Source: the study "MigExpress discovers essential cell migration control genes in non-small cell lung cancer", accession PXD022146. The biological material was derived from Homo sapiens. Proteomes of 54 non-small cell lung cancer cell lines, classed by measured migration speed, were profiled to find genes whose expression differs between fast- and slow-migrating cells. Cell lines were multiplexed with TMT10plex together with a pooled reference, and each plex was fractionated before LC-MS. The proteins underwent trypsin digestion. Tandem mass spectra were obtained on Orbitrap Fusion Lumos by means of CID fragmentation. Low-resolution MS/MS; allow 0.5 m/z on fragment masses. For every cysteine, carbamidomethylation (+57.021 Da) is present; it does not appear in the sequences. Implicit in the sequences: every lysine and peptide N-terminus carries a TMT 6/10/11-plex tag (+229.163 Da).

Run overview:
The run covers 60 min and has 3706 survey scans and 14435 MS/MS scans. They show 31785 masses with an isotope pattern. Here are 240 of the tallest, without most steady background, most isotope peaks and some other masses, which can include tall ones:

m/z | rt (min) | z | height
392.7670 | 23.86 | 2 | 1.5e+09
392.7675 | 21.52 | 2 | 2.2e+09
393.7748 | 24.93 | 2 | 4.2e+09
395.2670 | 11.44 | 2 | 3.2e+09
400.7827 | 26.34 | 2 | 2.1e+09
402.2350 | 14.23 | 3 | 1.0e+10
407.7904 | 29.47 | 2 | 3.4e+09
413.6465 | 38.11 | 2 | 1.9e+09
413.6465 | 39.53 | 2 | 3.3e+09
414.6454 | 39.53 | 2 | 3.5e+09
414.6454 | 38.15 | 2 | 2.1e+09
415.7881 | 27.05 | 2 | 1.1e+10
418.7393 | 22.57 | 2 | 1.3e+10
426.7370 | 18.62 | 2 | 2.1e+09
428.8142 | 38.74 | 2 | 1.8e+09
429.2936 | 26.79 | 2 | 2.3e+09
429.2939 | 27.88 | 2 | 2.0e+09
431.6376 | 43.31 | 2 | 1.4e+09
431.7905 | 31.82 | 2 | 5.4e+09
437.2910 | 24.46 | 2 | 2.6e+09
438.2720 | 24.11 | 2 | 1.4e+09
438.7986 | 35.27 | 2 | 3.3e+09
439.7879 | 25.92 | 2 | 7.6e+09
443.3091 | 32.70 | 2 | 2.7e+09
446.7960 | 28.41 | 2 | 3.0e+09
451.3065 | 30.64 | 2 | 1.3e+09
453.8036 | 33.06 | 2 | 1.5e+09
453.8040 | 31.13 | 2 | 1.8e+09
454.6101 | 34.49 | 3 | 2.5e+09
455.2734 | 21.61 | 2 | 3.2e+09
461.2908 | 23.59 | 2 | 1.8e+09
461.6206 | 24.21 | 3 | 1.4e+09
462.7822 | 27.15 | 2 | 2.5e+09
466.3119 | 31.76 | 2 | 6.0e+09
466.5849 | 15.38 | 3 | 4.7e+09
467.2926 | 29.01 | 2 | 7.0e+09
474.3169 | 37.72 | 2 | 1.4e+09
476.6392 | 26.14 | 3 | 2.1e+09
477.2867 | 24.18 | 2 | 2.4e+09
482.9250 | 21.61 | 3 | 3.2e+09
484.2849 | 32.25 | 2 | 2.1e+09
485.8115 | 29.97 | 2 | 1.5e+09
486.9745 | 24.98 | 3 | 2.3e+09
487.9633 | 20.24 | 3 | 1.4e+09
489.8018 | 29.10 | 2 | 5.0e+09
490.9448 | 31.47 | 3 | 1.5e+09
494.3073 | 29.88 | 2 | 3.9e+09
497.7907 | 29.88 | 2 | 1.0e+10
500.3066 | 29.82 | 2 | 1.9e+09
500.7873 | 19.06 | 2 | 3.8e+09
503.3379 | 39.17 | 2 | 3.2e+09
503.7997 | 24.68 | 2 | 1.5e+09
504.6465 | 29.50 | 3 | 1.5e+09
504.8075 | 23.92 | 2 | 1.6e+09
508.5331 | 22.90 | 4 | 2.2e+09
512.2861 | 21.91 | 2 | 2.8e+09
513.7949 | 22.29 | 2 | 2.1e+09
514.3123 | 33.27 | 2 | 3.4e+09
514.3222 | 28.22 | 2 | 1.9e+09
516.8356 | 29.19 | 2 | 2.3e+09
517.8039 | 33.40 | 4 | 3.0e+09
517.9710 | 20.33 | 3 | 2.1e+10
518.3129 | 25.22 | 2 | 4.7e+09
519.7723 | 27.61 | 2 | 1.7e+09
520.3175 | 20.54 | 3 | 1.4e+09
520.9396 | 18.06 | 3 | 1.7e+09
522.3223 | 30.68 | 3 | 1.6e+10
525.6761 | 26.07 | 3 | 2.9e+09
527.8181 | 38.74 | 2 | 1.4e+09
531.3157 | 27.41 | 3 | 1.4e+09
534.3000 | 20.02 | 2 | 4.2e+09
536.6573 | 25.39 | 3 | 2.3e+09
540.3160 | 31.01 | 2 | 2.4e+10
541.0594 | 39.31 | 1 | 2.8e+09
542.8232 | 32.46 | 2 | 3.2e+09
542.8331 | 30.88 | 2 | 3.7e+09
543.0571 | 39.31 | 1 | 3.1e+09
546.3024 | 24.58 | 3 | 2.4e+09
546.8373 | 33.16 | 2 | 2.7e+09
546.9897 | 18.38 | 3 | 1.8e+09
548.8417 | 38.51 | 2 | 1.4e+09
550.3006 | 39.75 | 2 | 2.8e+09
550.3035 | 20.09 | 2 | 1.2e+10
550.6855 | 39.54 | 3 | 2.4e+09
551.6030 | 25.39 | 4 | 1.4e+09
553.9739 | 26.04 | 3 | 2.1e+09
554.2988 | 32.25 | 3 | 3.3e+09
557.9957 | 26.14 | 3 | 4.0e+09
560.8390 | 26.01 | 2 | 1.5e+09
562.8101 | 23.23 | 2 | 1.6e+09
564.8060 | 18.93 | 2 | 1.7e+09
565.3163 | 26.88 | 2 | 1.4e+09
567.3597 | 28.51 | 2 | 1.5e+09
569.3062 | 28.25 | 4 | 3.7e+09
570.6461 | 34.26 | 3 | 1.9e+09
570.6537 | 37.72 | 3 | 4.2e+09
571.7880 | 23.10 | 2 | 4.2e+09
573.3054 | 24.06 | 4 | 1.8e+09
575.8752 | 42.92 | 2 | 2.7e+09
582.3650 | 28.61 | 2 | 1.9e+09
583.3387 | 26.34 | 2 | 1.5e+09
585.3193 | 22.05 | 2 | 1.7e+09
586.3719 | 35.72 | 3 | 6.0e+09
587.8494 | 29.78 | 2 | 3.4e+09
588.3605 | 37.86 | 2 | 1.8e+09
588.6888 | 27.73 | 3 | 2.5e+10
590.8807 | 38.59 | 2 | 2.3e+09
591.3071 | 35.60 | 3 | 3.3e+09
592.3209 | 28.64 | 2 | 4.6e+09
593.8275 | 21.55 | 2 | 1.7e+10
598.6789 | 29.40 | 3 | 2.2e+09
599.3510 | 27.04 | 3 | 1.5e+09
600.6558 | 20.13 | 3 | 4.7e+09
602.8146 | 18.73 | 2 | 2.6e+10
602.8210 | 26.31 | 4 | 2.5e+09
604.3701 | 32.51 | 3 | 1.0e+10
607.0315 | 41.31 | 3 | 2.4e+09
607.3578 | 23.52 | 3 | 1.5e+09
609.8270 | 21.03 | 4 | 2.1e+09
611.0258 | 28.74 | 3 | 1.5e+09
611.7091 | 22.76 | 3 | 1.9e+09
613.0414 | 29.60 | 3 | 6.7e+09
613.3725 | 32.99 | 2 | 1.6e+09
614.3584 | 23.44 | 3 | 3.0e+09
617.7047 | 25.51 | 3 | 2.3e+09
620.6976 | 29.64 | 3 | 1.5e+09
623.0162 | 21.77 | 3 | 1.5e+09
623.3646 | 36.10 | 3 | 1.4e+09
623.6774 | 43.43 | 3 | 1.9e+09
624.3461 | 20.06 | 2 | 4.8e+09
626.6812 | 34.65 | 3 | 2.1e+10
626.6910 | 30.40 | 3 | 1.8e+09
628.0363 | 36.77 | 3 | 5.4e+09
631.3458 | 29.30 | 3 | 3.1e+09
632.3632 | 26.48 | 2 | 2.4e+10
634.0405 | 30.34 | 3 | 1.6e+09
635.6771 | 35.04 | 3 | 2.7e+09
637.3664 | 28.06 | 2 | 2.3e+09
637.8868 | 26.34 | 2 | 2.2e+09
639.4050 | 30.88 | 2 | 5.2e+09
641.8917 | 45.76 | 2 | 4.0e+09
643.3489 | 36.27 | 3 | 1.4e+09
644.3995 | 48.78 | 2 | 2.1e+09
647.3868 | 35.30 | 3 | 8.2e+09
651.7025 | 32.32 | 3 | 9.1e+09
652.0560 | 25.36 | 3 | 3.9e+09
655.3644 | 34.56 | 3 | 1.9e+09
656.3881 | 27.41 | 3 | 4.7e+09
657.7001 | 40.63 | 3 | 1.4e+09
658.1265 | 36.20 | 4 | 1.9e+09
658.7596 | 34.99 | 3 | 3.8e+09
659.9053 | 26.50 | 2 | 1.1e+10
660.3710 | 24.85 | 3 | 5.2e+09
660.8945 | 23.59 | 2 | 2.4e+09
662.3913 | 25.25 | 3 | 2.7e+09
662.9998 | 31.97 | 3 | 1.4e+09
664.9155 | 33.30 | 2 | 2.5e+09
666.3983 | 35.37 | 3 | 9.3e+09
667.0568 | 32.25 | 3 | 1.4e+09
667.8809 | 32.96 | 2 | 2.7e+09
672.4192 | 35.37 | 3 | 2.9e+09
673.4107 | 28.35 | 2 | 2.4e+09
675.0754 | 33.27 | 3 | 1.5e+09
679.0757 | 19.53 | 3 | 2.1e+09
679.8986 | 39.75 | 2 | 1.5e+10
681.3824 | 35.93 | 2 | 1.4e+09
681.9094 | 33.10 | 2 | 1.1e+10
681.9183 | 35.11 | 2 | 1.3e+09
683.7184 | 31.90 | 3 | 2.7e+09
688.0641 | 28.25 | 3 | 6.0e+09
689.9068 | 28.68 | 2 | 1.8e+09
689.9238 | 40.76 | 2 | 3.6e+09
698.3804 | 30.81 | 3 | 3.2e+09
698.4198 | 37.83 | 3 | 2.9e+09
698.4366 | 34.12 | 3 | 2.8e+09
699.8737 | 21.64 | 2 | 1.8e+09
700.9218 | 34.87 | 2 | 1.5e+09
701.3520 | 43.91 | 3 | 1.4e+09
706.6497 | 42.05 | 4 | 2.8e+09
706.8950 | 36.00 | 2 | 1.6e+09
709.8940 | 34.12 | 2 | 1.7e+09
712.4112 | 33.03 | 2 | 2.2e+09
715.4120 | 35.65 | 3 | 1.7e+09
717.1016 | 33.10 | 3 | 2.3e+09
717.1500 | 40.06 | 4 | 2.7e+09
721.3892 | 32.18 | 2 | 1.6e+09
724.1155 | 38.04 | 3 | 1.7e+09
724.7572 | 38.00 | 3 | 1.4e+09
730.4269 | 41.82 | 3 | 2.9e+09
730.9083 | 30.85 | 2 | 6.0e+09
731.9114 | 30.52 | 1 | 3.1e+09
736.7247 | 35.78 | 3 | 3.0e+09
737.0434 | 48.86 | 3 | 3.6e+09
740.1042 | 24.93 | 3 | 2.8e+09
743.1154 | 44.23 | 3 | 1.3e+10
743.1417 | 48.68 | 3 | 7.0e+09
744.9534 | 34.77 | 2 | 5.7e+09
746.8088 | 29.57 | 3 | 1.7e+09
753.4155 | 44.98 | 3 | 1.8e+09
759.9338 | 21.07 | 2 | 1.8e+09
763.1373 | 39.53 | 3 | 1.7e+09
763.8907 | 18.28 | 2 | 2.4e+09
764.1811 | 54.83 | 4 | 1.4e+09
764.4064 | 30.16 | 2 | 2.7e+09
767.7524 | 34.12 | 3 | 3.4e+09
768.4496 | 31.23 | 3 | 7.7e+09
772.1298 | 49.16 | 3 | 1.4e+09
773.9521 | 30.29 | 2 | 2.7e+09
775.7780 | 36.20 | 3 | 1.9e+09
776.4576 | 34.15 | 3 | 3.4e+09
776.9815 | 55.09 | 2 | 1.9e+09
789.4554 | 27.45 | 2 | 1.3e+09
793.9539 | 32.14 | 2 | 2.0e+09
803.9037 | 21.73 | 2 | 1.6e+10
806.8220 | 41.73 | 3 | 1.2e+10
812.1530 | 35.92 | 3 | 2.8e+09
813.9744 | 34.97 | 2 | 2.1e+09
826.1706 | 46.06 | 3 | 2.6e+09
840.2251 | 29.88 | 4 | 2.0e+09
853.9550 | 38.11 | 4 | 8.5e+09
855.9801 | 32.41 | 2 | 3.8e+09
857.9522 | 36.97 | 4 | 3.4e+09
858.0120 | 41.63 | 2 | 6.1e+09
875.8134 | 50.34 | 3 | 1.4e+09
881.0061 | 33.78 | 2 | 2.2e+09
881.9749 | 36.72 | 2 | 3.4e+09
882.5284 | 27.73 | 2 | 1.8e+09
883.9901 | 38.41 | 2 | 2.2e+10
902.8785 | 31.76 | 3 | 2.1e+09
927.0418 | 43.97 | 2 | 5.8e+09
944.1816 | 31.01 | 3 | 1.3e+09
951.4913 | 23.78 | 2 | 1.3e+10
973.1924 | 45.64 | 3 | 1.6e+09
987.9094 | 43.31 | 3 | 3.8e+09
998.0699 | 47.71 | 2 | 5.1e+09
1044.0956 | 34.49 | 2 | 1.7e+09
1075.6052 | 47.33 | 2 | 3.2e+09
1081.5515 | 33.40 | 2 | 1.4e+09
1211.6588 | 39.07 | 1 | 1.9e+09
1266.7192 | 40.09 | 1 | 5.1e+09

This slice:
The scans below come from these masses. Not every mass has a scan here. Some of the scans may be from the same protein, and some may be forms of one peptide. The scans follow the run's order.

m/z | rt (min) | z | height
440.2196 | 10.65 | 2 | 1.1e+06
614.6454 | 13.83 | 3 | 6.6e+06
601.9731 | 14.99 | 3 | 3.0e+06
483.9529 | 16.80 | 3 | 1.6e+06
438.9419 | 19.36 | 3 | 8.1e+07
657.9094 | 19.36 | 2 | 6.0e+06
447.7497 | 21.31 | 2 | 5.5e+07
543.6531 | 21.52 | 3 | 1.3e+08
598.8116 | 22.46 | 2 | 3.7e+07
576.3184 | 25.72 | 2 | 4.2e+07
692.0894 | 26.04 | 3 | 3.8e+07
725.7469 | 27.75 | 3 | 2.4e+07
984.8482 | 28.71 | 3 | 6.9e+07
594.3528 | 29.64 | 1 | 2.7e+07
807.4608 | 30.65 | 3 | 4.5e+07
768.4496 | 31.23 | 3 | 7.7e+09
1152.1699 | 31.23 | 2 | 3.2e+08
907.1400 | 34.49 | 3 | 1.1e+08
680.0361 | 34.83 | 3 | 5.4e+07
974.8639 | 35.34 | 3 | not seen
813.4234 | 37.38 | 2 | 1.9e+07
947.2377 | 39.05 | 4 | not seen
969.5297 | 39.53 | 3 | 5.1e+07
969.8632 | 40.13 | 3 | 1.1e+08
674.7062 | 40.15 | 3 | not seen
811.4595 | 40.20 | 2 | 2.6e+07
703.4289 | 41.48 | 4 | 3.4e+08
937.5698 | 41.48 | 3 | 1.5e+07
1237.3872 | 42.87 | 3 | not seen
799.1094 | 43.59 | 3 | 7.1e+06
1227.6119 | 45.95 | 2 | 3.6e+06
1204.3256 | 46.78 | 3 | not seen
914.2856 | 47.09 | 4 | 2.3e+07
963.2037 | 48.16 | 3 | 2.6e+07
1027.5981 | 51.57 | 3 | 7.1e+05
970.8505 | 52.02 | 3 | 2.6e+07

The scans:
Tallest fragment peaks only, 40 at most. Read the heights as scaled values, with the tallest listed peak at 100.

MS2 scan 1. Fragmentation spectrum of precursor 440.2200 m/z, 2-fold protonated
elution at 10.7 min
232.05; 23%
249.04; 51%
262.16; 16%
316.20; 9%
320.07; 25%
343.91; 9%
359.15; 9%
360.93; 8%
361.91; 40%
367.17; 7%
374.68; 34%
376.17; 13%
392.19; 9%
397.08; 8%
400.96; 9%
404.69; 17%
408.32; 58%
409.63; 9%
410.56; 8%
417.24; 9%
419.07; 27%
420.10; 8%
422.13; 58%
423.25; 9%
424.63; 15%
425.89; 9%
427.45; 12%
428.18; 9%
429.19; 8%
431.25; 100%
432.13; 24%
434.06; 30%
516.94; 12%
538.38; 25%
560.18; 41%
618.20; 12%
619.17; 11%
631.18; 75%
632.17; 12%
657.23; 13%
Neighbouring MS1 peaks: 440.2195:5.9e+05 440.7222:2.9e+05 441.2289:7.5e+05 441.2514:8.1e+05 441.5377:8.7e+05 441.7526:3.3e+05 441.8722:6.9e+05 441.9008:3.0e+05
Fragment annotation: nothing assigned
Candidates: unknown

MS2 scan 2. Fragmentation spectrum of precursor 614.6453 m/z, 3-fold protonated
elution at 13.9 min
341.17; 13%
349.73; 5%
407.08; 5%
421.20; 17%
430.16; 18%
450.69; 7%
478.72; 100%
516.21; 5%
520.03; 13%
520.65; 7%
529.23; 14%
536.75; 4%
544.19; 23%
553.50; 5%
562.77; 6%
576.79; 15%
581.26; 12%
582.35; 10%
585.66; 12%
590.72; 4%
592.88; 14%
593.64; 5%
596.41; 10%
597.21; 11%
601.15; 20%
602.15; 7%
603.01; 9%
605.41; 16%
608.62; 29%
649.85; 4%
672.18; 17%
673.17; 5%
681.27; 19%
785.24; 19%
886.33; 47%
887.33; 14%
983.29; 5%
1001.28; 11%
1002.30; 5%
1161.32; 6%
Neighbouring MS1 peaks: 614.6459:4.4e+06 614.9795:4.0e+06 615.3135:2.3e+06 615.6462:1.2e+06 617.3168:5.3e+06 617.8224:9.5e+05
Fragment annotation: b4++ (341.17) | b5++ (421.20) | b6++ (478.72) | a3 (516.21) | b7-H2O++ (520.03) | b7++ (529.23) | b3 (544.19) | b8-H2O++ (576.79) | y11++ (581.26) | b8++ (585.66) | y6 (601.15) | y6 isotope (602.15) | p-H2O+++ (608.62) | y12++ (649.85) | y7 (672.18) | y7 isotope (673.17) | b4 (681.27) | y8 (785.24) | y9 (886.33) | y9 isotope (887.33) | y10-H2O (983.29) | y10 (1001.28) | y10 isotope (1002.30) | y11 (1161.32)
Candidates:
- SNIHCN(deam)TIAPNAGSR [0.98]

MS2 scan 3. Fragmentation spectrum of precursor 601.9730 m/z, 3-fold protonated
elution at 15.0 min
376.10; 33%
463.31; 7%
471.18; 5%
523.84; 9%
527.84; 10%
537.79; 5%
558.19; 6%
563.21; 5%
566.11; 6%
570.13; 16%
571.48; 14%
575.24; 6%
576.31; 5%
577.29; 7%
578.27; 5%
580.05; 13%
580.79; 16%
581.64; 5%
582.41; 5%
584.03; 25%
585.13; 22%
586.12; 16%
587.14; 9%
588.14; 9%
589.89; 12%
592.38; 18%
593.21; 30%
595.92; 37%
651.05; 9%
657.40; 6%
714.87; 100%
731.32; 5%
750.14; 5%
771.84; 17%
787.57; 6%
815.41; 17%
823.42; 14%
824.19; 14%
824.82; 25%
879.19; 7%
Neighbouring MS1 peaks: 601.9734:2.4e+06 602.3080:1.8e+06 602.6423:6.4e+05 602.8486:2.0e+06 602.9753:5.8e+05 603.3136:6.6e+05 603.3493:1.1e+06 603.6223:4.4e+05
Fragment annotation: y3 (376.10) | b6++ (463.31) | b2 (471.18) | b7++ (527.84) | b8++ (577.29) | p-H2O+++ (595.92) | y5 (651.05) | b9++ (657.40) | b10++ (714.87) | y12++ (731.32) | y6 (750.14) | b11++ (771.84) | b12++ (815.41) | y7 (879.19)
Candidates:
- LQNPSREVCDNSR [0.99]

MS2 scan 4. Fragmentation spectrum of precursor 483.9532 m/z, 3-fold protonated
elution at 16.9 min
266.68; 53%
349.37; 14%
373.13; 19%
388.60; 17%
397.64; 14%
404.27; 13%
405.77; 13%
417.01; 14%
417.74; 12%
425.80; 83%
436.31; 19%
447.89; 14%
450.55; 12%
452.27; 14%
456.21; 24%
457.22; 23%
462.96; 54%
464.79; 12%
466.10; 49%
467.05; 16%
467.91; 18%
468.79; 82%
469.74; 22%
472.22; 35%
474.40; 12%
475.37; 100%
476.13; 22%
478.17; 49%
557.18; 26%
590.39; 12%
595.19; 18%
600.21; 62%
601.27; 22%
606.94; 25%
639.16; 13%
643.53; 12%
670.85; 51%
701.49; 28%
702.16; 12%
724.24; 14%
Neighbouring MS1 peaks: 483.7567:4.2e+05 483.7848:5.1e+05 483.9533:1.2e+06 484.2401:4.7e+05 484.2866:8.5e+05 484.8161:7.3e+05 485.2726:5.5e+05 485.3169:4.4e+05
Fragment annotation: b5++ (349.37) | b6++ (397.64) | b2 (404.27) | y7++ (425.80) | y8++ (475.37) | p-H2O+++ (478.17) | y4 (557.18) | b4 (600.21) | b4 isotope (601.27)
Candidates:
- SSPVPPVPERR [0.90]

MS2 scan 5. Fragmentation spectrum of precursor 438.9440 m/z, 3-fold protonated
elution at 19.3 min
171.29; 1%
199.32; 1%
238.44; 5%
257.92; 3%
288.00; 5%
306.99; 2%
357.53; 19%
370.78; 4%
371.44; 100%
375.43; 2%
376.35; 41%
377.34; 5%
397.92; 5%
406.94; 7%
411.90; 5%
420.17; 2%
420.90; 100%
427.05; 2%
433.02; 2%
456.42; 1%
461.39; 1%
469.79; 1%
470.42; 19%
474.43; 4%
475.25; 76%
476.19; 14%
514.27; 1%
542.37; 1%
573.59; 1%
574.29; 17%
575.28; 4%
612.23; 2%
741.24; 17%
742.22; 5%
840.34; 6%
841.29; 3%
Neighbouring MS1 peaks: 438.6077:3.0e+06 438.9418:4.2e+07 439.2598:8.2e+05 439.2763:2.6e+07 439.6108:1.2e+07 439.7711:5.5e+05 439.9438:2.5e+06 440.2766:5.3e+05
Fragment annotation: b5++ (371.44) | y1 (376.35) | y1 isotope (377.34) | y6-H2O++ (420.17) | b6++ (420.90) | b7++ (470.42) | y2 (475.25) | y2 isotope (476.19) | y3 (574.29) | y3 isotope (575.28) | b4 (612.23) | b5 (741.24) | b5 isotope (742.22) | b6 (840.34) | b6 isotope (841.29)
Candidates:
- DIGPEVVK [0.85]

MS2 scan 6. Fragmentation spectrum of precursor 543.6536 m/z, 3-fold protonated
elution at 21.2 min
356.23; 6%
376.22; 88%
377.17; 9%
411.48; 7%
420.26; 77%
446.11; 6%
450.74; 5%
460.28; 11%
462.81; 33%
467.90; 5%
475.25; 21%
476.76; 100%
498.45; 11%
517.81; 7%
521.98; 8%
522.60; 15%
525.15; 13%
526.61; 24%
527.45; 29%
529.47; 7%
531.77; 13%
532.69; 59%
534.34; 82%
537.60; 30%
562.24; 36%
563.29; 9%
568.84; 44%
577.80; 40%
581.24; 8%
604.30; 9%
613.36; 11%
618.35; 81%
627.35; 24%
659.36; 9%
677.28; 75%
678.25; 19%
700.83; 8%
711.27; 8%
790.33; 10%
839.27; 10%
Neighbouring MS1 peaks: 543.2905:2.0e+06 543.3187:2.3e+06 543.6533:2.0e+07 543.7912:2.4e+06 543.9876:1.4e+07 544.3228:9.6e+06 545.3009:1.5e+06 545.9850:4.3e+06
Fragment annotation: b4++ (356.23) | y1 (376.22) | y1 isotope (377.17) | b5++ (420.26) | y6-H2O++ (450.74) | b6-H2O++ (467.90) | y2 (475.25) | b6++ (476.76) | b7-H2O++ (525.15) | b7++ (534.34) | p-H2O+++ (537.60) | y3 (562.24) | y3 isotope (563.29) | b8-H2O++ (568.84) | b8++ (577.80) | b9-H2O++ (618.35) | b9++ (627.35) | y4 (677.28) | y4 isotope (678.25) | b4 (711.27) | y5 (790.33) | b5 (839.27)
Candidates:
- H(ox)TLNQIDSVK [0.60]

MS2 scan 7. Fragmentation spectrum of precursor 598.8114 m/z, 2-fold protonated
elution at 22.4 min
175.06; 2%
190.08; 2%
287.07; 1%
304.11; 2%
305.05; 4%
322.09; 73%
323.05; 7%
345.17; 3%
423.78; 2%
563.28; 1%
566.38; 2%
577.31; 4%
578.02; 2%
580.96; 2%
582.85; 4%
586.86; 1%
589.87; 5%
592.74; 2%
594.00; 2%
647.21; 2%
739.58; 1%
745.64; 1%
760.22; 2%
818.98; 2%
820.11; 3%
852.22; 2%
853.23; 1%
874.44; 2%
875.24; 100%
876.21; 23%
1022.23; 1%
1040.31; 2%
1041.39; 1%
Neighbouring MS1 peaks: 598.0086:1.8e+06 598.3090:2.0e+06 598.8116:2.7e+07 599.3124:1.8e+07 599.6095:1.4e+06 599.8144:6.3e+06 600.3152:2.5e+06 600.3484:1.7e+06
Fragment annotation: y1 (175.06) | y2-NH3 (305.05) | y2 (322.09) | b1 (345.17) | p-H2O++ (589.87) | b4 (647.21) | b5 (760.22) | y7 (852.22) | y7 isotope (853.23) | b6 (875.24) | b6 isotope (876.21)
Candidates:
- DSSQLDFR [0.98]

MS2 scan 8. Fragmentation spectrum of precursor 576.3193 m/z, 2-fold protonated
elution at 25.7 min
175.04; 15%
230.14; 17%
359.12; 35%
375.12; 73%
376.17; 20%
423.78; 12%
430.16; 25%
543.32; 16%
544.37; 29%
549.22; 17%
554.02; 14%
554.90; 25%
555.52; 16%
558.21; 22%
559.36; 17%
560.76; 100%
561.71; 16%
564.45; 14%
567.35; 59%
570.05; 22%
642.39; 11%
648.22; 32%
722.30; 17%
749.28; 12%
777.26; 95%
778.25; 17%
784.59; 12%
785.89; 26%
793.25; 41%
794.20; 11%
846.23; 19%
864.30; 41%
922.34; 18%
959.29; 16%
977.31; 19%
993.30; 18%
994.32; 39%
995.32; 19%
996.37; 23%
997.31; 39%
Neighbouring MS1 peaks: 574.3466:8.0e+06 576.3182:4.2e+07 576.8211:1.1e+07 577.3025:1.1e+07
Fragment annotation: y1 (175.04) | b1 (359.12) | y3 (375.12) | y3 isotope (376.17) | b2 (430.16) | a3 (549.22) | y5-NH3 (558.21) | p-H2O++ (567.35) | b4 (648.22) | y6 (722.30) | a5 (749.28) | b5 (777.26) | b5 isotope (778.25) | y7 (793.25) | y7 isotope (794.20) | b6-H2O (846.23) | b6 (864.30) | b7-H2O (959.29) | b7 (977.31)
Candidates:
- EAFAESLR [0.98]

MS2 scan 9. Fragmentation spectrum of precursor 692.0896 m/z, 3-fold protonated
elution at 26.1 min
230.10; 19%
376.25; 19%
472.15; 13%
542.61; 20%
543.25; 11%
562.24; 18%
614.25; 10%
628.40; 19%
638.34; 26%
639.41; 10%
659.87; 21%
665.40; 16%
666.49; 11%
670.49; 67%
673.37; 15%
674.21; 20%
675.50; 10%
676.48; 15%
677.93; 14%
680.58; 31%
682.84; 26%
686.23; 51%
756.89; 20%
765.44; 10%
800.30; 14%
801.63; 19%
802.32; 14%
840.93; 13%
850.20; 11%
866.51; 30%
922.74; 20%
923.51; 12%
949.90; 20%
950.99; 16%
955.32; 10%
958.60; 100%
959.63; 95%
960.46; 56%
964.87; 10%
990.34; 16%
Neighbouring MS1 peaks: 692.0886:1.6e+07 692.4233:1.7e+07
Fragment annotation: y1 (376.25) | b2 (472.15) | b3 (543.25) | y3 (562.24) | b4 (614.25) | b8++ (628.40) | y4-H2O (673.37) | y8++ or y4-NH3 (674.21) | p-H2O+++ (686.23) | b10++ (756.89) | b11++ (800.30) | y5-NH3 or y11++ (802.32) | b12-H2O++ (840.93) | b12++ (850.20) | y12++ (866.51) | y7 (990.34)
Candidates:
- LEAAIKGNQESVK [0.99]

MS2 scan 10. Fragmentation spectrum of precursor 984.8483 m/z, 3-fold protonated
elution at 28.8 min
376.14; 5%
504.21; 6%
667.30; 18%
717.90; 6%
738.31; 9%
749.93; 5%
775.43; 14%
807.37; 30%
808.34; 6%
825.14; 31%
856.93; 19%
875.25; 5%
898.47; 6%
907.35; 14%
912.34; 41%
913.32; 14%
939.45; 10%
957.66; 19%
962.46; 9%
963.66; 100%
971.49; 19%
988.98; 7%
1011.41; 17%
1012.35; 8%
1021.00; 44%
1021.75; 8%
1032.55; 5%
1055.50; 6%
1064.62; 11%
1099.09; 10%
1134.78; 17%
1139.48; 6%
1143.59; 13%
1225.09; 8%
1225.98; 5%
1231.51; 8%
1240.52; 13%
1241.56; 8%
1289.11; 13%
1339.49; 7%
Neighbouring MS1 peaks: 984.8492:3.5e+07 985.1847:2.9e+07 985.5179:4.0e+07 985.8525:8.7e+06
Fragment annotation: y1 (376.14) | y2 (504.21) | y3 (667.30) | y4 (738.31) | b9++ (749.93) | b10++ (807.37) | y5 (825.14) | b11++ or y13-H2O++ (856.93) | b12-H2O++ (898.47) | b12++ or y14-H2O++ (907.35) | y6 (912.34) | y6 isotope (913.32) | b13-H2O++ (962.46) | b13++ (971.49) | y7 (1011.41) | y7 isotope (1012.35) | b14++ (1021.00) | b15-H2O++ (1055.50) | b15++ (1064.62) | b16-H2O++ (1099.09) | y8 (1139.48) | b17++ (1143.59) | b18++ (1225.09) | y18++ (1231.51) | y9 (1240.52) | y9 isotope (1241.56) | b19++ or y19++ (1289.11) | y10 (1339.49)
Candidates:
- M(ox)DKNASTFEDVTQVSSAYQK [0.99]

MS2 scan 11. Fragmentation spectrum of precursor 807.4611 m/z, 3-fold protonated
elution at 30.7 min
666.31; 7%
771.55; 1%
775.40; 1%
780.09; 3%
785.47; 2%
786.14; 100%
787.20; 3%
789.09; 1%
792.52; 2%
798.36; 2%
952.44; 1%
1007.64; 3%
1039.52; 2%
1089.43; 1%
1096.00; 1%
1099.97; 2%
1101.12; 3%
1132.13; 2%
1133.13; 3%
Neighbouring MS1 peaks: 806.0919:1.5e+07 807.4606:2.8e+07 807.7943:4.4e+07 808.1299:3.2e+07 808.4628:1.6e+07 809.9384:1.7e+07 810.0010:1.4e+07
Fragment annotation: b9++ (666.31) | y17++ (1039.52)
Candidates:
- ISSPTGSKDLQM(ox)VNISLR [0.60]

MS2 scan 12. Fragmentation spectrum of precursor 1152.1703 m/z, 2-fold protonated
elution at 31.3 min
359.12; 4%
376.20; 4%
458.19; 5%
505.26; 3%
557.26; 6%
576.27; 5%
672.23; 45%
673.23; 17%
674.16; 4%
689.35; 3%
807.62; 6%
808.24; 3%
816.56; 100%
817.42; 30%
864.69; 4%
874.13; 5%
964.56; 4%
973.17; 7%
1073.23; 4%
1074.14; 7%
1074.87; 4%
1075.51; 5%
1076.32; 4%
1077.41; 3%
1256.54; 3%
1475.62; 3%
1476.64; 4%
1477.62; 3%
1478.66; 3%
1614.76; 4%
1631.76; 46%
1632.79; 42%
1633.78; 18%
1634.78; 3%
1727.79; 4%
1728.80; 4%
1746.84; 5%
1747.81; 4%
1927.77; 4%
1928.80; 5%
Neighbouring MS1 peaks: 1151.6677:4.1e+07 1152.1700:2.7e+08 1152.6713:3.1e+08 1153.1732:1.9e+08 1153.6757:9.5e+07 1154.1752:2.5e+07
Fragment annotation: y1 (376.20) | b2 (458.19) | y2 (505.26) | b3 (557.26) | y3 (576.27) | b4 (672.23) | b4 isotope (673.23) | y4 (689.35) | y10++ (816.56) | y11++ (874.13) | y13++ (973.17) | y10 (1631.76) | y10 isotope (1632.79) | b11 (1727.79) | y11 (1746.84) | y11 isotope (1747.81)
Candidates:
- EVVDPTKCNLLAEK [0.99]

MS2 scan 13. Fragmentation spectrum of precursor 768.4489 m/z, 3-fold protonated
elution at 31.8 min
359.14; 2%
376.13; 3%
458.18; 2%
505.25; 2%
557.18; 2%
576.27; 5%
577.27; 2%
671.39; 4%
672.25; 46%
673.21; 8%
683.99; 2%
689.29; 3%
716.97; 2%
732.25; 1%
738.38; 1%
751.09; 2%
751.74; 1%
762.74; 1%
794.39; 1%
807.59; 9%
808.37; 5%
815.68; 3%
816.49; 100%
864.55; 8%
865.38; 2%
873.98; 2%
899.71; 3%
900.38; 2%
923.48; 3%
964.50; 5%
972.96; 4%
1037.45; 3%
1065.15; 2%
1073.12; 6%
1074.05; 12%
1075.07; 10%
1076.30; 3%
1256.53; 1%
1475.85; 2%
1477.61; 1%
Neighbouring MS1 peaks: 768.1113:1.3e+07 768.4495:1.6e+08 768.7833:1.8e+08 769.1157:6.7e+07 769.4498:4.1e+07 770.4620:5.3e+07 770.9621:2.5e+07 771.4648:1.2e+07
The same neutral mass as scan 12, at another charge. Recurring here: scan 12's b4, y1, y2, y3, y4, y10++, y11++ and y13++.
Fragment annotation: y1 (376.13) | b2 (458.18) | y2 (505.25) | y3 (576.27) | y3 isotope (577.27) | y4-H2O (671.39) | b4 (672.25) | b4 isotope (673.21) | y4 (689.29) | y10-H2O++ or b10++ (807.59) | y10++ (816.49) | b11++ (864.55) | y11++ (873.98) | y12++ (923.48) | y13++ (972.96)
Candidates:
- EVVDPTKCNLLAEK [0.99]

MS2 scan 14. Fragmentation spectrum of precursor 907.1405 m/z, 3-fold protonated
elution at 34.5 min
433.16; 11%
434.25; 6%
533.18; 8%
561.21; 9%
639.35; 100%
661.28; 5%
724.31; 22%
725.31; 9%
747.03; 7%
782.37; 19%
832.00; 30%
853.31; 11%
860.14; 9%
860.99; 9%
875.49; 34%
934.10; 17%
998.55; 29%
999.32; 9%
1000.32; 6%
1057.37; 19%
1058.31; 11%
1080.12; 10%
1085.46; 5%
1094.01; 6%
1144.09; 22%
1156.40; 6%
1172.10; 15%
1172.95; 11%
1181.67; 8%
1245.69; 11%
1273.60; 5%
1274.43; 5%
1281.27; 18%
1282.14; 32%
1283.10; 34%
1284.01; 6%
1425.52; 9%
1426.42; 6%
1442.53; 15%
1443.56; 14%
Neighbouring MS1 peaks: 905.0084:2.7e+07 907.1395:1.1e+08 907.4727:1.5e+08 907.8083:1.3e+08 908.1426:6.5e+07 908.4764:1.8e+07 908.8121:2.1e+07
Fragment annotation: y2 (433.16) | b3 (533.18) | y3 (561.21) | b9++ (639.35) | b4 (661.28) | y4 (724.31) | y4 isotope (725.31) | b11++ (747.03) | b12++ (782.37) | b13++ (832.00) | y5 (853.31) | b14++ (860.14) | b15++ (934.10) | b16++ (998.55) | y7 (1057.37) | y7 isotope (1058.31) | b17++ (1080.12) | y17++ (1094.01) | b18++ (1144.09) | y8 (1156.40) | y19++ (1172.10) | y11 (1442.53) | y11 isotope (1443.56)
Candidates:
- FGVQMDRVDQSAVGFEYQGK [0.99]

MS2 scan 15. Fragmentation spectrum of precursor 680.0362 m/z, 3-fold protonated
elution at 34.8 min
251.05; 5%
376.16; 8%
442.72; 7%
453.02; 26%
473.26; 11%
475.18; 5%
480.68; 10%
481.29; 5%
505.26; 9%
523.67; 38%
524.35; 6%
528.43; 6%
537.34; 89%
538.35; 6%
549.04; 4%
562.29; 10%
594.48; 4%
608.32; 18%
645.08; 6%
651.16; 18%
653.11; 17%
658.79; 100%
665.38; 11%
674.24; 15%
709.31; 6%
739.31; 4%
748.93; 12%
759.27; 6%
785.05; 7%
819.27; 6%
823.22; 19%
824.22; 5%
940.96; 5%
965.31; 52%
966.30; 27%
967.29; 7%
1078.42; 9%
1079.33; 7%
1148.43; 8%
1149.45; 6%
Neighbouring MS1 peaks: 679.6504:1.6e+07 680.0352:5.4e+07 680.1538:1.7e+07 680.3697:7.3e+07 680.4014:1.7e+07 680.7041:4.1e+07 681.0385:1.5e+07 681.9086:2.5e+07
Fragment annotation: y1 (376.16) | y2 (475.18) | y6++ (480.68) | y7++ (537.34) | y3 (562.29) | b8++ (608.32) | y9++ (651.16) | b9++ (665.38) | p-H2O+++ (674.24) | y4 (709.31) | b6 (965.31) | b6 isotope (966.30) | b7 (1078.42) | b7 isotope (1079.33)
Candidates:
- ISFCLDIHNM(ox)SVK [0.99]

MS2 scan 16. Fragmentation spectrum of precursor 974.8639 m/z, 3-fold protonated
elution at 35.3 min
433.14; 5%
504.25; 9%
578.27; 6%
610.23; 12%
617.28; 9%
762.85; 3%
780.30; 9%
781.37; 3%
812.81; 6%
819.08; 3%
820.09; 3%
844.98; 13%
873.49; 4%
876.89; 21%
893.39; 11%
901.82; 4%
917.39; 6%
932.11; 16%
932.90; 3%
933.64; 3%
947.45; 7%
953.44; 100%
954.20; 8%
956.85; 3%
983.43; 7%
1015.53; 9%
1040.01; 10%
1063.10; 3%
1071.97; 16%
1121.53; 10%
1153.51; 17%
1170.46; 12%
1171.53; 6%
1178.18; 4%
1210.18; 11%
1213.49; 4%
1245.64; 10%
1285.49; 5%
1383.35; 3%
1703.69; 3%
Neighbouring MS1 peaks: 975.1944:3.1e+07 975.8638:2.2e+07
Fragment annotation: y2 (433.14) | y3 (504.25) | b7++ (610.23) | y4 (617.28) | b10++ (762.85) | y5 (780.30) | y5 isotope (781.37) | b12++ (876.89) | y6 (893.39) | b15++ or b5-H2O (1015.53) | b16-H2O++ (1063.10) | b16++ (1071.97) | b17++ or y9-NH3 (1153.51) | y9 (1170.46) | y9 isotope (1171.53) | b18++ (1210.18) | b19++ (1245.64) | y10 (1285.49) | y14 (1703.69)
Candidates:
- IM(ox)KGEADAM(ox)SLDGGYLYIAGK [0.99]

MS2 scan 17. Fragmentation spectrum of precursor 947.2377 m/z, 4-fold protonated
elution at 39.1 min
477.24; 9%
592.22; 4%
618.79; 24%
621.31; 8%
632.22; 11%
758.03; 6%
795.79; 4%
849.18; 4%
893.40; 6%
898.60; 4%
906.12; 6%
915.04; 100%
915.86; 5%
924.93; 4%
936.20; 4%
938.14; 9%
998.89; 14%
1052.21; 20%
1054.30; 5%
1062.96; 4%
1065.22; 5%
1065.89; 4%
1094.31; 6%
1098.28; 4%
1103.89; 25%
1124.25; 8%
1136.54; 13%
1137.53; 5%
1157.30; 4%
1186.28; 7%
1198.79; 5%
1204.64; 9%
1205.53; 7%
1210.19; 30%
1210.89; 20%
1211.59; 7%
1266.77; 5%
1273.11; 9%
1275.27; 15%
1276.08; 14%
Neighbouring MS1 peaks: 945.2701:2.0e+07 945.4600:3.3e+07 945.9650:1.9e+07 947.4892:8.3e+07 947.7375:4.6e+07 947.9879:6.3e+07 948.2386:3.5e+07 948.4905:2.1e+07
Fragment annotation: y2 (477.24) | y3 (592.22) | y8++ (618.79) | b4 (632.22) | y17+++ (849.18) | b6 (893.40) | y11++ (898.60) | y19+++ (936.20) | y13++ or y21+++ (998.89) | y22+++ (1052.21) | y14++ (1062.96) | b8 (1094.31) | b24+++ (1103.89) | y24+++ (1124.25) | y15++ (1136.54) | y25+++ (1157.30) | y17++ (1273.11)
Candidates:
- SVTDCTSNFCLFQSNSKDLLFRDDTK [0.99]

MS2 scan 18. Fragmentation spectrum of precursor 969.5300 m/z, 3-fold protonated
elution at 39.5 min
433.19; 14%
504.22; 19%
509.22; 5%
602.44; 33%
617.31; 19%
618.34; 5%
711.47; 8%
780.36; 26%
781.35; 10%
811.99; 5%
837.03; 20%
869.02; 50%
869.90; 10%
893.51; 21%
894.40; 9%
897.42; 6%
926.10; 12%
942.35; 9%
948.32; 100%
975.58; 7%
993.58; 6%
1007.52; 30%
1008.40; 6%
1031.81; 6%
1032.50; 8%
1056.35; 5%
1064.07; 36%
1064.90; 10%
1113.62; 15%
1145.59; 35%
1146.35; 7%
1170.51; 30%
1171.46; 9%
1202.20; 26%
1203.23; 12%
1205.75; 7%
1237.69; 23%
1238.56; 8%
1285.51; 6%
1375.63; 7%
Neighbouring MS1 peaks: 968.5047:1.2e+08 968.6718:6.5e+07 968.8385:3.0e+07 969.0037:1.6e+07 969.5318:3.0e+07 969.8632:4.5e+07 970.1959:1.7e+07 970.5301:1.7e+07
Relative to scan 16, this peptide measures about 16.00 Da lighter. Shared peaks include scan 16's y2, y3, y4, y5, y6, y9 and y10. Moved by the same mass, divided by the ion's charge: that scan's b7++ to 602.44, b12++ to 869.02, b16++ to 1064.07, b18++ to 1202.20, b19++ to 1237.69.
Fragment annotation: y2 (433.19) | y3 (504.22) | b5++ (509.22) | b7++ (602.44) | y4 (617.31) | y4 isotope (618.34) | b9++ (711.47) | y5 (780.36) | y5 isotope (781.35) | b12++ (869.02) | y6 (893.51) | y6 isotope (894.40) | b13++ (897.42) | b14++ (926.10) | b15++ (1007.52) | b16++ (1064.07) | y8 (1113.62) | b17++ (1145.59) | y9 (1170.51) | y9 isotope (1171.46) | b18++ (1202.20) | b19++ (1237.69) | y10 (1285.51)
Candidates:
- IMKGEADAM(ox)SLDGGYLYIAGK [0.95]

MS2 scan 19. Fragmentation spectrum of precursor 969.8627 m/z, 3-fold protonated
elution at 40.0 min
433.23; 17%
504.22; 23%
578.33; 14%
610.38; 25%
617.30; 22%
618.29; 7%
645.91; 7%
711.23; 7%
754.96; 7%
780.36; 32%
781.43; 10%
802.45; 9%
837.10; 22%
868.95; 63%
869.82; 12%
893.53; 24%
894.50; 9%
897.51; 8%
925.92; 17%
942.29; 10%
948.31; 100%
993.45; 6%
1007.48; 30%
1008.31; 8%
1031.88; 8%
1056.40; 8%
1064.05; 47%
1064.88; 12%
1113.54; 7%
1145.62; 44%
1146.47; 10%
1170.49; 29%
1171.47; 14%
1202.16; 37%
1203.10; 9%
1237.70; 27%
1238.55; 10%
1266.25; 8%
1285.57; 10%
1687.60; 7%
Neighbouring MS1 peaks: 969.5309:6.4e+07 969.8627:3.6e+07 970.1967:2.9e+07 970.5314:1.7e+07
Fragment annotation: y2 (433.23) | y3 (504.22) | b7++ (610.38) | y4 (617.30) | y4 isotope (618.29) | b8++ (645.91) | b9++ (711.23) | b10++ (754.96) | y5 (780.36) | y5 isotope (781.43) | b11-H2O++ (802.45) | b12++ (868.95) | y6 (893.53) | y6 isotope (894.50) | b13++ (897.51) | b14++ (925.92) | b15++ (1007.48) | y7 (1056.40) | b16++ (1064.05) | y8 (1113.54) | b17++ (1145.62) | y9 (1170.49) | y9 isotope (1171.47) | b18++ (1202.16) | b19++ (1237.70) | b20++ (1266.25) | y10 (1285.57) | y14 (1687.60)
Candidates:
- IM(ox)KGEADAMSLDGGYLYIAGK with an M+1 precursor [0.95]

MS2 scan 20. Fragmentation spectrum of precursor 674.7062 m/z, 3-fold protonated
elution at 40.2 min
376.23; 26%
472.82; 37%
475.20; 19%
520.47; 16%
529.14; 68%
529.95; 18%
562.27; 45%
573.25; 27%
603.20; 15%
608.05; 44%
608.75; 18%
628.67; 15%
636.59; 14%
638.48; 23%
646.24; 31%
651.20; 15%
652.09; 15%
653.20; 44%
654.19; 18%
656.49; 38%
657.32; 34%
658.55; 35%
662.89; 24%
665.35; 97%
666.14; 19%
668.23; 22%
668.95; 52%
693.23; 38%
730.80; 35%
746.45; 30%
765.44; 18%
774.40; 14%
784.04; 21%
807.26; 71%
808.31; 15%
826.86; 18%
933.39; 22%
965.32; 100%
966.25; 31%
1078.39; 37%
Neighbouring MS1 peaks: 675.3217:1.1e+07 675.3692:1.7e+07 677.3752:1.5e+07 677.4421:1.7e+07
Relative to scan 15, this peptide measures about 15.99 Da lighter. Recurring here: scan 15's b6, b7, b8++, b9++, y1, y2 and y3. Shifted by that mass, divided by the ion's charge: scan 15's y4 to 693.23, y6++ to 472.82, y7++ to 529.14.
Fragment annotation: y1 (376.23) | y6++ (472.82) | y2 (475.20) | y7++ (529.14) | y3 (562.27) | b8++ (608.05) | b9++ (665.35) | y4 (693.23) | b10++ (730.80) | b11-H2O++ (765.44) | b11++ (774.40) | y5 (807.26) | y5 isotope (808.31) | b6 (965.32) | b6 isotope (966.25) | b7 (1078.39)
Candidates:
- ISFCLDIHNMSVK [0.99]

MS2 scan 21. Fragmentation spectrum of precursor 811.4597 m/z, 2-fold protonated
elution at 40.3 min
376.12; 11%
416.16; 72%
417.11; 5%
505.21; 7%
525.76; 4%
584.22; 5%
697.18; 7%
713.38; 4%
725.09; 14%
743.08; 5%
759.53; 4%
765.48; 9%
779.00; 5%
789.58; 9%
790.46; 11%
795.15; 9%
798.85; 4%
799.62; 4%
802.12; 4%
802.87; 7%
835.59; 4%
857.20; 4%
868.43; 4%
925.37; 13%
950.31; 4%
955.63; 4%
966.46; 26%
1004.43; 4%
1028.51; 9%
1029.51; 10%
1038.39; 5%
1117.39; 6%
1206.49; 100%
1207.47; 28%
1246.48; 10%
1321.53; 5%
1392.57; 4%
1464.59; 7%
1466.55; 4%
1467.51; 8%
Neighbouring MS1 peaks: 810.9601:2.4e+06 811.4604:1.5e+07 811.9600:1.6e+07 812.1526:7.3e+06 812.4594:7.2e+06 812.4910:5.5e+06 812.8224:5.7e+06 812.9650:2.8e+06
Fragment annotation: y1 (376.12) | b2 (416.16) | b2 isotope (417.11) | y2 (505.21) | b4 (584.22) | b5 (697.18) | y4 (765.48) | b6 (857.20) | y5 (925.37) | b7 (1004.43) | y6 (1038.39) | b8 (1117.39) | y8 (1206.49) | y8 isotope (1207.47) | b9 (1246.48) | y9 (1321.53)
Candidates:
- ADPALCFLEK [0.99]

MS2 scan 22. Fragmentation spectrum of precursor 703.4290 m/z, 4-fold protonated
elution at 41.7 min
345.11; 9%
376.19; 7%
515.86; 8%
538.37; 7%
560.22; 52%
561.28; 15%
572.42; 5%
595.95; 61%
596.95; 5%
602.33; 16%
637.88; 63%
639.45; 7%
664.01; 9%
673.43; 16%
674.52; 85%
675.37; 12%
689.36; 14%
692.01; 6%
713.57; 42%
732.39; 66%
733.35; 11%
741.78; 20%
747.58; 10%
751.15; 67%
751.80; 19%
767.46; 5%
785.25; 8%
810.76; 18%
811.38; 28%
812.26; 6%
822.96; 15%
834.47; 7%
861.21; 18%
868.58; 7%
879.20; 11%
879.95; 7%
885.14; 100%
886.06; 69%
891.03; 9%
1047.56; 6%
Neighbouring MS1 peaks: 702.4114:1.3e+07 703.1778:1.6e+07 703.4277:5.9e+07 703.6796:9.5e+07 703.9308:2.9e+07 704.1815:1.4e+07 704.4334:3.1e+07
Fragment annotation: b1 (345.11) | y1 (376.19) | y5++ (515.86) | b5++ (538.37) | y3 (560.22) | y3 isotope (561.28) | y6++ (572.42) | b6++ (595.95) | b7++ (639.45) | y4 (673.43) | y8++ (674.52) | b13+++ (713.57) | b9++ or y9++ (732.39) | y14+++ (747.58) | b14+++ (751.15) | y10++ (767.46) | y15+++ (785.25) | y11++ (811.38) | y16+++ (822.96) | b11++ (834.47) | y12++ (868.58) | b12++ (891.03)
Candidates:
- DLLFKDSADGFLKIPSK [0.99]

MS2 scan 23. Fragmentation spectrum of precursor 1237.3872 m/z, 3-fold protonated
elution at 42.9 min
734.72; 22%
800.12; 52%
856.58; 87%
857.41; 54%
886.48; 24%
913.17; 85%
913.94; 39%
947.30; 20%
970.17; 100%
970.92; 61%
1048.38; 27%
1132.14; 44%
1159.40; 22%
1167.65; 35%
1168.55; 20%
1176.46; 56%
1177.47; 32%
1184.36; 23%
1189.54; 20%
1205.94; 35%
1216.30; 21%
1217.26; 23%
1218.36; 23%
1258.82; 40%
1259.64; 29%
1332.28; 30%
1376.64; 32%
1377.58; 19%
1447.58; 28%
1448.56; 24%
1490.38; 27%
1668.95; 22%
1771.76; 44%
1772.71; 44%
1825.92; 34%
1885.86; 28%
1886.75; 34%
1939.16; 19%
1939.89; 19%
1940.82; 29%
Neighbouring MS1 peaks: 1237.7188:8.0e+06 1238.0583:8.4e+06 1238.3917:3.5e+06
Fragment annotation: b10++ (800.12) | b11++ (856.58) | y15++ (886.48) | b12++ (913.17) | y7 (947.30) | b13++ (970.17) | y8 (1048.38) | b16++ (1132.14) | y9-NH3 (1159.40) | b17++ (1167.65) | y9 (1176.46) | y9 isotope (1177.47) | b19-H2O++ (1258.82) | y11 (1376.64) | y11 isotope (1377.58) | y12 (1447.58) | y12 isotope (1448.56) | y15 (1771.76) | y15 isotope (1772.71) | y16 (1885.86) | y16 isotope (1886.75) | b13 (1939.16)
Candidates:
- ALKEENIQTLLINPNIATVQTSQGLADK [0.90]

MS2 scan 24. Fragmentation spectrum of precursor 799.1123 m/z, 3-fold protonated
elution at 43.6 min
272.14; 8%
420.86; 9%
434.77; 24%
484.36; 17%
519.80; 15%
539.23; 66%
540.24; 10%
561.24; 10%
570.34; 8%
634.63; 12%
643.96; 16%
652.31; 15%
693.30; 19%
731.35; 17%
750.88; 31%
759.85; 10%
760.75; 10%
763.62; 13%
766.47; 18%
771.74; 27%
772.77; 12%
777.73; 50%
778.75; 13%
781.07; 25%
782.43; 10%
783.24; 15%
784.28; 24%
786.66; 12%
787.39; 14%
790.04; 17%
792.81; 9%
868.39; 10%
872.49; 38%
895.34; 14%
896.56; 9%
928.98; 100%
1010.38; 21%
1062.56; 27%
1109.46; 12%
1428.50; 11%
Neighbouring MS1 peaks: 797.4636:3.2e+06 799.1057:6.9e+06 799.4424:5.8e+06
Fragment annotation: y2 (272.14) | b5++ (434.77) | b6++ (484.36) | b7++ (519.80) | y5 (539.23) | y5 isotope (540.24) | b8++ (570.34) | b9++ (643.96) | y6 (652.31) | b10++ (693.30) | b4 (731.35) | b11++ (750.88) | b5 (868.39) | b13++ (872.49) | y8 (895.34) | b14++ (928.98) | y9 (1010.38) | b17++ (1062.56) | y10 (1109.46) | y13 (1428.50)
Candidates:
- LLQFHVATM(ox)VDNELPGLPR [0.90]

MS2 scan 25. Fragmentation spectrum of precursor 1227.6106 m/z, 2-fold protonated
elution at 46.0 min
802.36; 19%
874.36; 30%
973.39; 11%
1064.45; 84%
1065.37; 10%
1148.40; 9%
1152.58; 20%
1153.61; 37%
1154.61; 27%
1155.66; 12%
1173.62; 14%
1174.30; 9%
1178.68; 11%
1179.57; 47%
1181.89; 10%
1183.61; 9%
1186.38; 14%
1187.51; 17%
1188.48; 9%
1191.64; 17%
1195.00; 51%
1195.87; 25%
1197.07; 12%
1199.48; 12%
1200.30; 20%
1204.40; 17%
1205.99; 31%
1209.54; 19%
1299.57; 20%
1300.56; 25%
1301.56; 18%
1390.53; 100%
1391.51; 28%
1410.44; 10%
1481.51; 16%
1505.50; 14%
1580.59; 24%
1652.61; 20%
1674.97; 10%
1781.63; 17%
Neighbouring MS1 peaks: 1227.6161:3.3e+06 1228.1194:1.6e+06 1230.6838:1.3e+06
Fragment annotation: b6 (802.36) | y7 (874.36) | y8 (973.39) | b8 (1064.45) | b8 isotope (1065.37) | y10-NH3 (1187.51) | y10-NH3 isotope (1188.48) | y10 (1204.40) | y11 (1390.53) | y11 isotope (1391.51) | b10 (1410.44) | b11 (1481.51) | y12 (1505.50) | b12 (1580.59) | y13 (1652.61) | y14 (1781.63)
Candidates:
- IGSSVEFDWCAVGCIQQLR [0.90]

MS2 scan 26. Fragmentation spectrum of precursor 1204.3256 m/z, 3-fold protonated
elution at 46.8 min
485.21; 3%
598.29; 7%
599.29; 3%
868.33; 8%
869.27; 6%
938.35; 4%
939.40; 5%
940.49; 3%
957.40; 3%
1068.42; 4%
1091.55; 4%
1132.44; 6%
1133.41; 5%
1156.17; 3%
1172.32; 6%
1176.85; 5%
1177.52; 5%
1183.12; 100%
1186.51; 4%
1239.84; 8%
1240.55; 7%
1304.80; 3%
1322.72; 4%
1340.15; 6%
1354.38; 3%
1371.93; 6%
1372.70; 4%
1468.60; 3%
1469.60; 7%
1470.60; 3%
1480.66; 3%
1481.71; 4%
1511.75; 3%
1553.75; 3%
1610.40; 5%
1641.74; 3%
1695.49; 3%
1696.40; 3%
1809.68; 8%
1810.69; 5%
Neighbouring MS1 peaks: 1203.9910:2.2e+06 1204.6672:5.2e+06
Fragment annotation: y7 (868.33) | y7 isotope (869.27) | b8 (1132.44) | b8 isotope (1133.41) | y21-NH3++ (1183.12) | y22++ (1239.84) | b23++ (1371.93)
Candidates:
- VIM(ox)GEEVEPVGLMTGSGVVGVKVPQFSFSR with an M+1 precursor [0.50]

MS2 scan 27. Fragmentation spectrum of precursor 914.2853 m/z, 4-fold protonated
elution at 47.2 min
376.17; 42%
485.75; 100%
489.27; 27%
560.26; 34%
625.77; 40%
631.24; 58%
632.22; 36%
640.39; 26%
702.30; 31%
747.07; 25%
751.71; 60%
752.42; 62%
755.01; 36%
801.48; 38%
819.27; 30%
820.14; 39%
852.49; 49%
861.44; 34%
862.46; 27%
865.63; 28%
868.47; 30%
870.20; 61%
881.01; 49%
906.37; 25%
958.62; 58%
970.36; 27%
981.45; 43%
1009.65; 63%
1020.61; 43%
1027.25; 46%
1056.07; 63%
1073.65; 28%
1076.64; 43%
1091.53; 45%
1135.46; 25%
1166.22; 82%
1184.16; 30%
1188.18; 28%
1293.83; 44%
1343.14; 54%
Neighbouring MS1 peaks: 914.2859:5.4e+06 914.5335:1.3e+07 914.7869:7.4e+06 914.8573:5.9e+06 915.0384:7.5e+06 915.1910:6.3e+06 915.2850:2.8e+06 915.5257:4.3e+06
Fragment annotation: y1 (376.17) | b7++ (485.75) | y2 (489.27) | b10++ (640.39) | y10++ (801.48) | b13++ (819.27) | y11++ (865.63) | b14++ (870.20) | y13++ (958.62) | b7 or b23+++ (970.36) | b17++ (1027.25) | b25+++ (1056.07) | b18++ (1076.64) | y17++ or b20-H2O++ (1188.18) | y20++ (1343.14)
Candidates:
- VALRGEDVPLTEQTVSQVLQSAKEQIK [0.99]

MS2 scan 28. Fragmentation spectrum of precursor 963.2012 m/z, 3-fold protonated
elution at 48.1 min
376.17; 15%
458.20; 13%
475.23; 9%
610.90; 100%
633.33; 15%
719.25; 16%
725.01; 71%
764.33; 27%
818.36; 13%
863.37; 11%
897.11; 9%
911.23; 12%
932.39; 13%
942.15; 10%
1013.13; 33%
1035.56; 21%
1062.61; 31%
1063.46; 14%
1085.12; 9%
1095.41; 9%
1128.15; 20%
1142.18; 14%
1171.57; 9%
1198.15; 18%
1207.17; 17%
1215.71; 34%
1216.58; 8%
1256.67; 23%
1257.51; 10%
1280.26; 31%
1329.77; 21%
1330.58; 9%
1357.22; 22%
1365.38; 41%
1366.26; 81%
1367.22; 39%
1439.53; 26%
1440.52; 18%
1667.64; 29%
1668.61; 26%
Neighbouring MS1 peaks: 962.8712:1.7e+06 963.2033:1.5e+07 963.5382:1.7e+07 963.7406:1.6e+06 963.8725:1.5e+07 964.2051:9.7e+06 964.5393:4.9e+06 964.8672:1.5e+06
Fragment annotation: y1 (376.17) | b2 (458.20) | y2 (475.23) | y7++ (610.90) | y4 (633.33) | b4 (719.25) | y9++ (725.01) | y5 (764.33) | b5 (818.36) | y6 (863.37) | y12++ (897.11) | b6 (932.39) | b13++ (1013.13) | y14++ (1035.56) | b14++ (1062.61) | y15++ (1085.12) | b7 (1095.41) | b15++ (1128.15) | y16++ (1142.18) | b16++ (1171.57) | b17-H2O++ (1198.15) | b17++ (1207.17) | y17++ (1215.71) | b18++ (1256.67) | y18++ (1280.26) | b10 (1439.53) | b10 isotope (1440.52) | b12 (1667.64) | b12 isotope (1668.61)
Candidates:
- VEFNVNYTQDLDKVMSAVK [0.99]

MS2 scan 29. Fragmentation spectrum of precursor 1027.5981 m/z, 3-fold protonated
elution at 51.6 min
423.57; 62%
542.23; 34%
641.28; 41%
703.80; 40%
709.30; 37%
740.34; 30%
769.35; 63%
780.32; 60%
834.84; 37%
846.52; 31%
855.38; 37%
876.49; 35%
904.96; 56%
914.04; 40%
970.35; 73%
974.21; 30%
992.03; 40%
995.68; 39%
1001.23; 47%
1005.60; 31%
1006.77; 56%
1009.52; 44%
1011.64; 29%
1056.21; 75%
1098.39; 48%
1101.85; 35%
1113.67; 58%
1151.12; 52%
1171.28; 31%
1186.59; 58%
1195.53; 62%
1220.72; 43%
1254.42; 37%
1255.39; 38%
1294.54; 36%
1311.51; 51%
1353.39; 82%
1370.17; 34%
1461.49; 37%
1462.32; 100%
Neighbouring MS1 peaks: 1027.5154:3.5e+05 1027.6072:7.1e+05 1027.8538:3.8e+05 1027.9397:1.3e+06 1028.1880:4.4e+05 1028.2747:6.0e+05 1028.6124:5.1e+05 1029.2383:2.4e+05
Fragment annotation: b3 (542.23) | b4 (641.28) | b12++ (709.30) | b5 (740.34) | y3 (846.52) | b6 (855.38) | b7 (970.35) | y14++ (992.03) | y16++ (1056.21) | b9 (1098.39) | y17++ (1113.67) | y18++ (1171.28) | y6 (1195.53) | y19++ (1220.72) | y7 (1294.54) | b22++ (1353.39) | y22++ (1370.17)
Candidates:
- LAQVVDDGAFTAGLAQVSFDKLK [0.99]

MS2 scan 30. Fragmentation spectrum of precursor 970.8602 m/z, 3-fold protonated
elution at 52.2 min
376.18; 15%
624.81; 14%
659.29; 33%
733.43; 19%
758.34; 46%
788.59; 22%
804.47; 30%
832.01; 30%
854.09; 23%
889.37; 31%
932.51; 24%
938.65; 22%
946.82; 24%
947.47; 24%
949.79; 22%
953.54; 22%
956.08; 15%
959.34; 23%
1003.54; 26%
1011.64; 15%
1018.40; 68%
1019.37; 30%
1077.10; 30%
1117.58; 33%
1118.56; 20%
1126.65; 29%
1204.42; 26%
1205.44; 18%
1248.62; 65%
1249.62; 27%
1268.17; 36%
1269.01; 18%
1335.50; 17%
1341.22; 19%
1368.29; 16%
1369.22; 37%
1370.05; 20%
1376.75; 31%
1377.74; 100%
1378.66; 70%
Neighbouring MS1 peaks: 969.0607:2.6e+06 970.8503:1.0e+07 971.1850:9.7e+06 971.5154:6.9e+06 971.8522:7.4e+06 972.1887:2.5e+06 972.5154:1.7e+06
Fragment annotation: y1 (376.18) | b9++ (624.81) | b10-H2O++ (659.29) | y2 (733.43) | y10++ (788.59) | y11++ (832.01) | y12++ (889.37) | b9 (1248.62) | b9 isotope (1249.62) | b19++ (1268.17) | b10 (1335.50)
Candidates:
- MTSHNGM(ox)EDSGGGGTGVKKK [0.65]
- M(ox)TSHNGMEDSGGGGTGVKKK [0.25]

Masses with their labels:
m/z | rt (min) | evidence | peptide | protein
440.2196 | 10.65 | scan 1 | unlabelled | -
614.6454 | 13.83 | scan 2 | SNIHCN(deam)TIAPNAGSR | HSD17B4
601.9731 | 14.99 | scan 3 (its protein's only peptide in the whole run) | LQNPSREVCDNSR | STBD1 (rests on one peptide)
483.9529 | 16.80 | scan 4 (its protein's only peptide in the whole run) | SSPVPPVPERR | FAM83H (rests on one peptide)
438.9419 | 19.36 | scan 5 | DIGPEVVK | HSD17B4
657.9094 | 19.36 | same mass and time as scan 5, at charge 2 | DIGPEVVK | HSD17B4
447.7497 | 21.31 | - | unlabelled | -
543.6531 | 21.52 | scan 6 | H(ox)TLNQIDSVK (uncertain) | AHSG of Bos taurus, a contaminant, if the peptide is right
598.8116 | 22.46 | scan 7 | DSSQLDFR | RBM6
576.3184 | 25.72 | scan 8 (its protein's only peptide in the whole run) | EAFAESLR | KBTBD4 (rests on one peptide)
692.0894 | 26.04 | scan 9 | LEAAIKGNQESVK | HEATR5A
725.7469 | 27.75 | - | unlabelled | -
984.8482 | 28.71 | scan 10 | M(ox)DKNASTFEDVTQVSSAYQK | CTTN
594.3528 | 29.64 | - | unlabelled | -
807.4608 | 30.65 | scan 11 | ISSPTGSKDLQM(ox)VNISLR (uncertain) | PHB2, if the peptide is right
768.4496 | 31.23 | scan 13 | EVVDPTKCNLLAEK | AHSG of Bos taurus, a contaminant
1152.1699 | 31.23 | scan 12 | EVVDPTKCNLLAEK | AHSG of Bos taurus, a contaminant
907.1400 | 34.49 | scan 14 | FGVQMDRVDQSAVGFEYQGK | CTTN
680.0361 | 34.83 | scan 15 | ISFCLDIHNM(ox)SVK | PSMD3
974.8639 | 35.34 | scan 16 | IM(ox)KGEADAM(ox)SLDGGYLYIAGK | TF of Bos taurus, a contaminant
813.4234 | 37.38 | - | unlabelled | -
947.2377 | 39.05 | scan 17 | SVTDCTSNFCLFQSNSKDLLFRDDTK | TF of Bos taurus, a contaminant
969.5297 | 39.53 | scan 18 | IMKGEADAM(ox)SLDGGYLYIAGK | TF of Bos taurus, a contaminant
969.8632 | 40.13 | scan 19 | IM(ox)KGEADAMSLDGGYLYIAGK with an M+1 precursor | TF of Bos taurus, a contaminant
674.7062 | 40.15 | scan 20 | ISFCLDIHNMSVK | PSMD3
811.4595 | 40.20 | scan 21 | ADPALCFLEK | CHD6 (or a close relative)
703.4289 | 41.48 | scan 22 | DLLFKDSADGFLKIPSK | TF of Bos taurus, a contaminant
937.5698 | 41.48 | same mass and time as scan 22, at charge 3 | DLLFKDSADGFLKIPSK | TF of Bos taurus, a contaminant
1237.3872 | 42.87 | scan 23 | ALKEENIQTLLINPNIATVQTSQGLADK | CAD
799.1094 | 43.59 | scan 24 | LLQFHVATM(ox)VDNELPGLPR | POLR2A
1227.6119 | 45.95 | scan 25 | IGSSVEFDWCAVGCIQQLR | CAD
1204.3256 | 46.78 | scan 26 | VIM(ox)GEEVEPVGLMTGSGVVGVKVPQFSFSR with an M+1 precursor (uncertain) | CAD, if the peptide is right
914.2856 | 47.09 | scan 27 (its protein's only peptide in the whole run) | VALRGEDVPLTEQTVSQVLQSAKEQIK | COPZ1 (rests on one peptide)
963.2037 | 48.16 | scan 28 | VEFNVNYTQDLDKVMSAVK | NIF3L1
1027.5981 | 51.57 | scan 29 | LAQVVDDGAFTAGLAQVSFDKLK | HEATR5A
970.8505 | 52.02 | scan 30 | MTSHNGM(ox)EDSGGGGTGVKKK (site uncertain) | CHD6

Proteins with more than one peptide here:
- Scans 2 and 5: 2 peptides of Peroxisomal multifunctional enzyme type 2 (HSD17B4, P51659). These scans cover residues 185-199 and 637-644 of its 736 residues.
- Scans 9 and 29: 2 peptides of HEAT repeat-containing protein 5A (HEATR5A, Q86XA9). These scans cover residues 877-899 and 2003-2015 of its 2040 residues.
- Scans 10 and 14: 2 peptides of Src substrate cortactin (CTTN, Q14247). These scans cover residues 125-144 and 317-336 of its 550 residues.
- Scans 16, 17, 18, 19 and 22: 3 peptides of Serotransferrin (TF, Q29443, Bos taurus), a common contaminant. These scans cover residues 315-331, 403-423 and 637-662 of its 704 residues.
- Scans 21 and 30: 2 peptides of Chromodomain-helicase-DNA-binding protein 6 (CHD6, Q8TD26). These scans cover residues 76-95 and 1302-1311 of its 2715 residues. 1 of the peptides could also come from a close relative.
- Scans 23 and 25: 2 peptides of Multifunctional protein CAD (CAD, P27708). These scans cover residues 422-449 and 945-963 of its 2225 residues. Scan 26 may belong here too.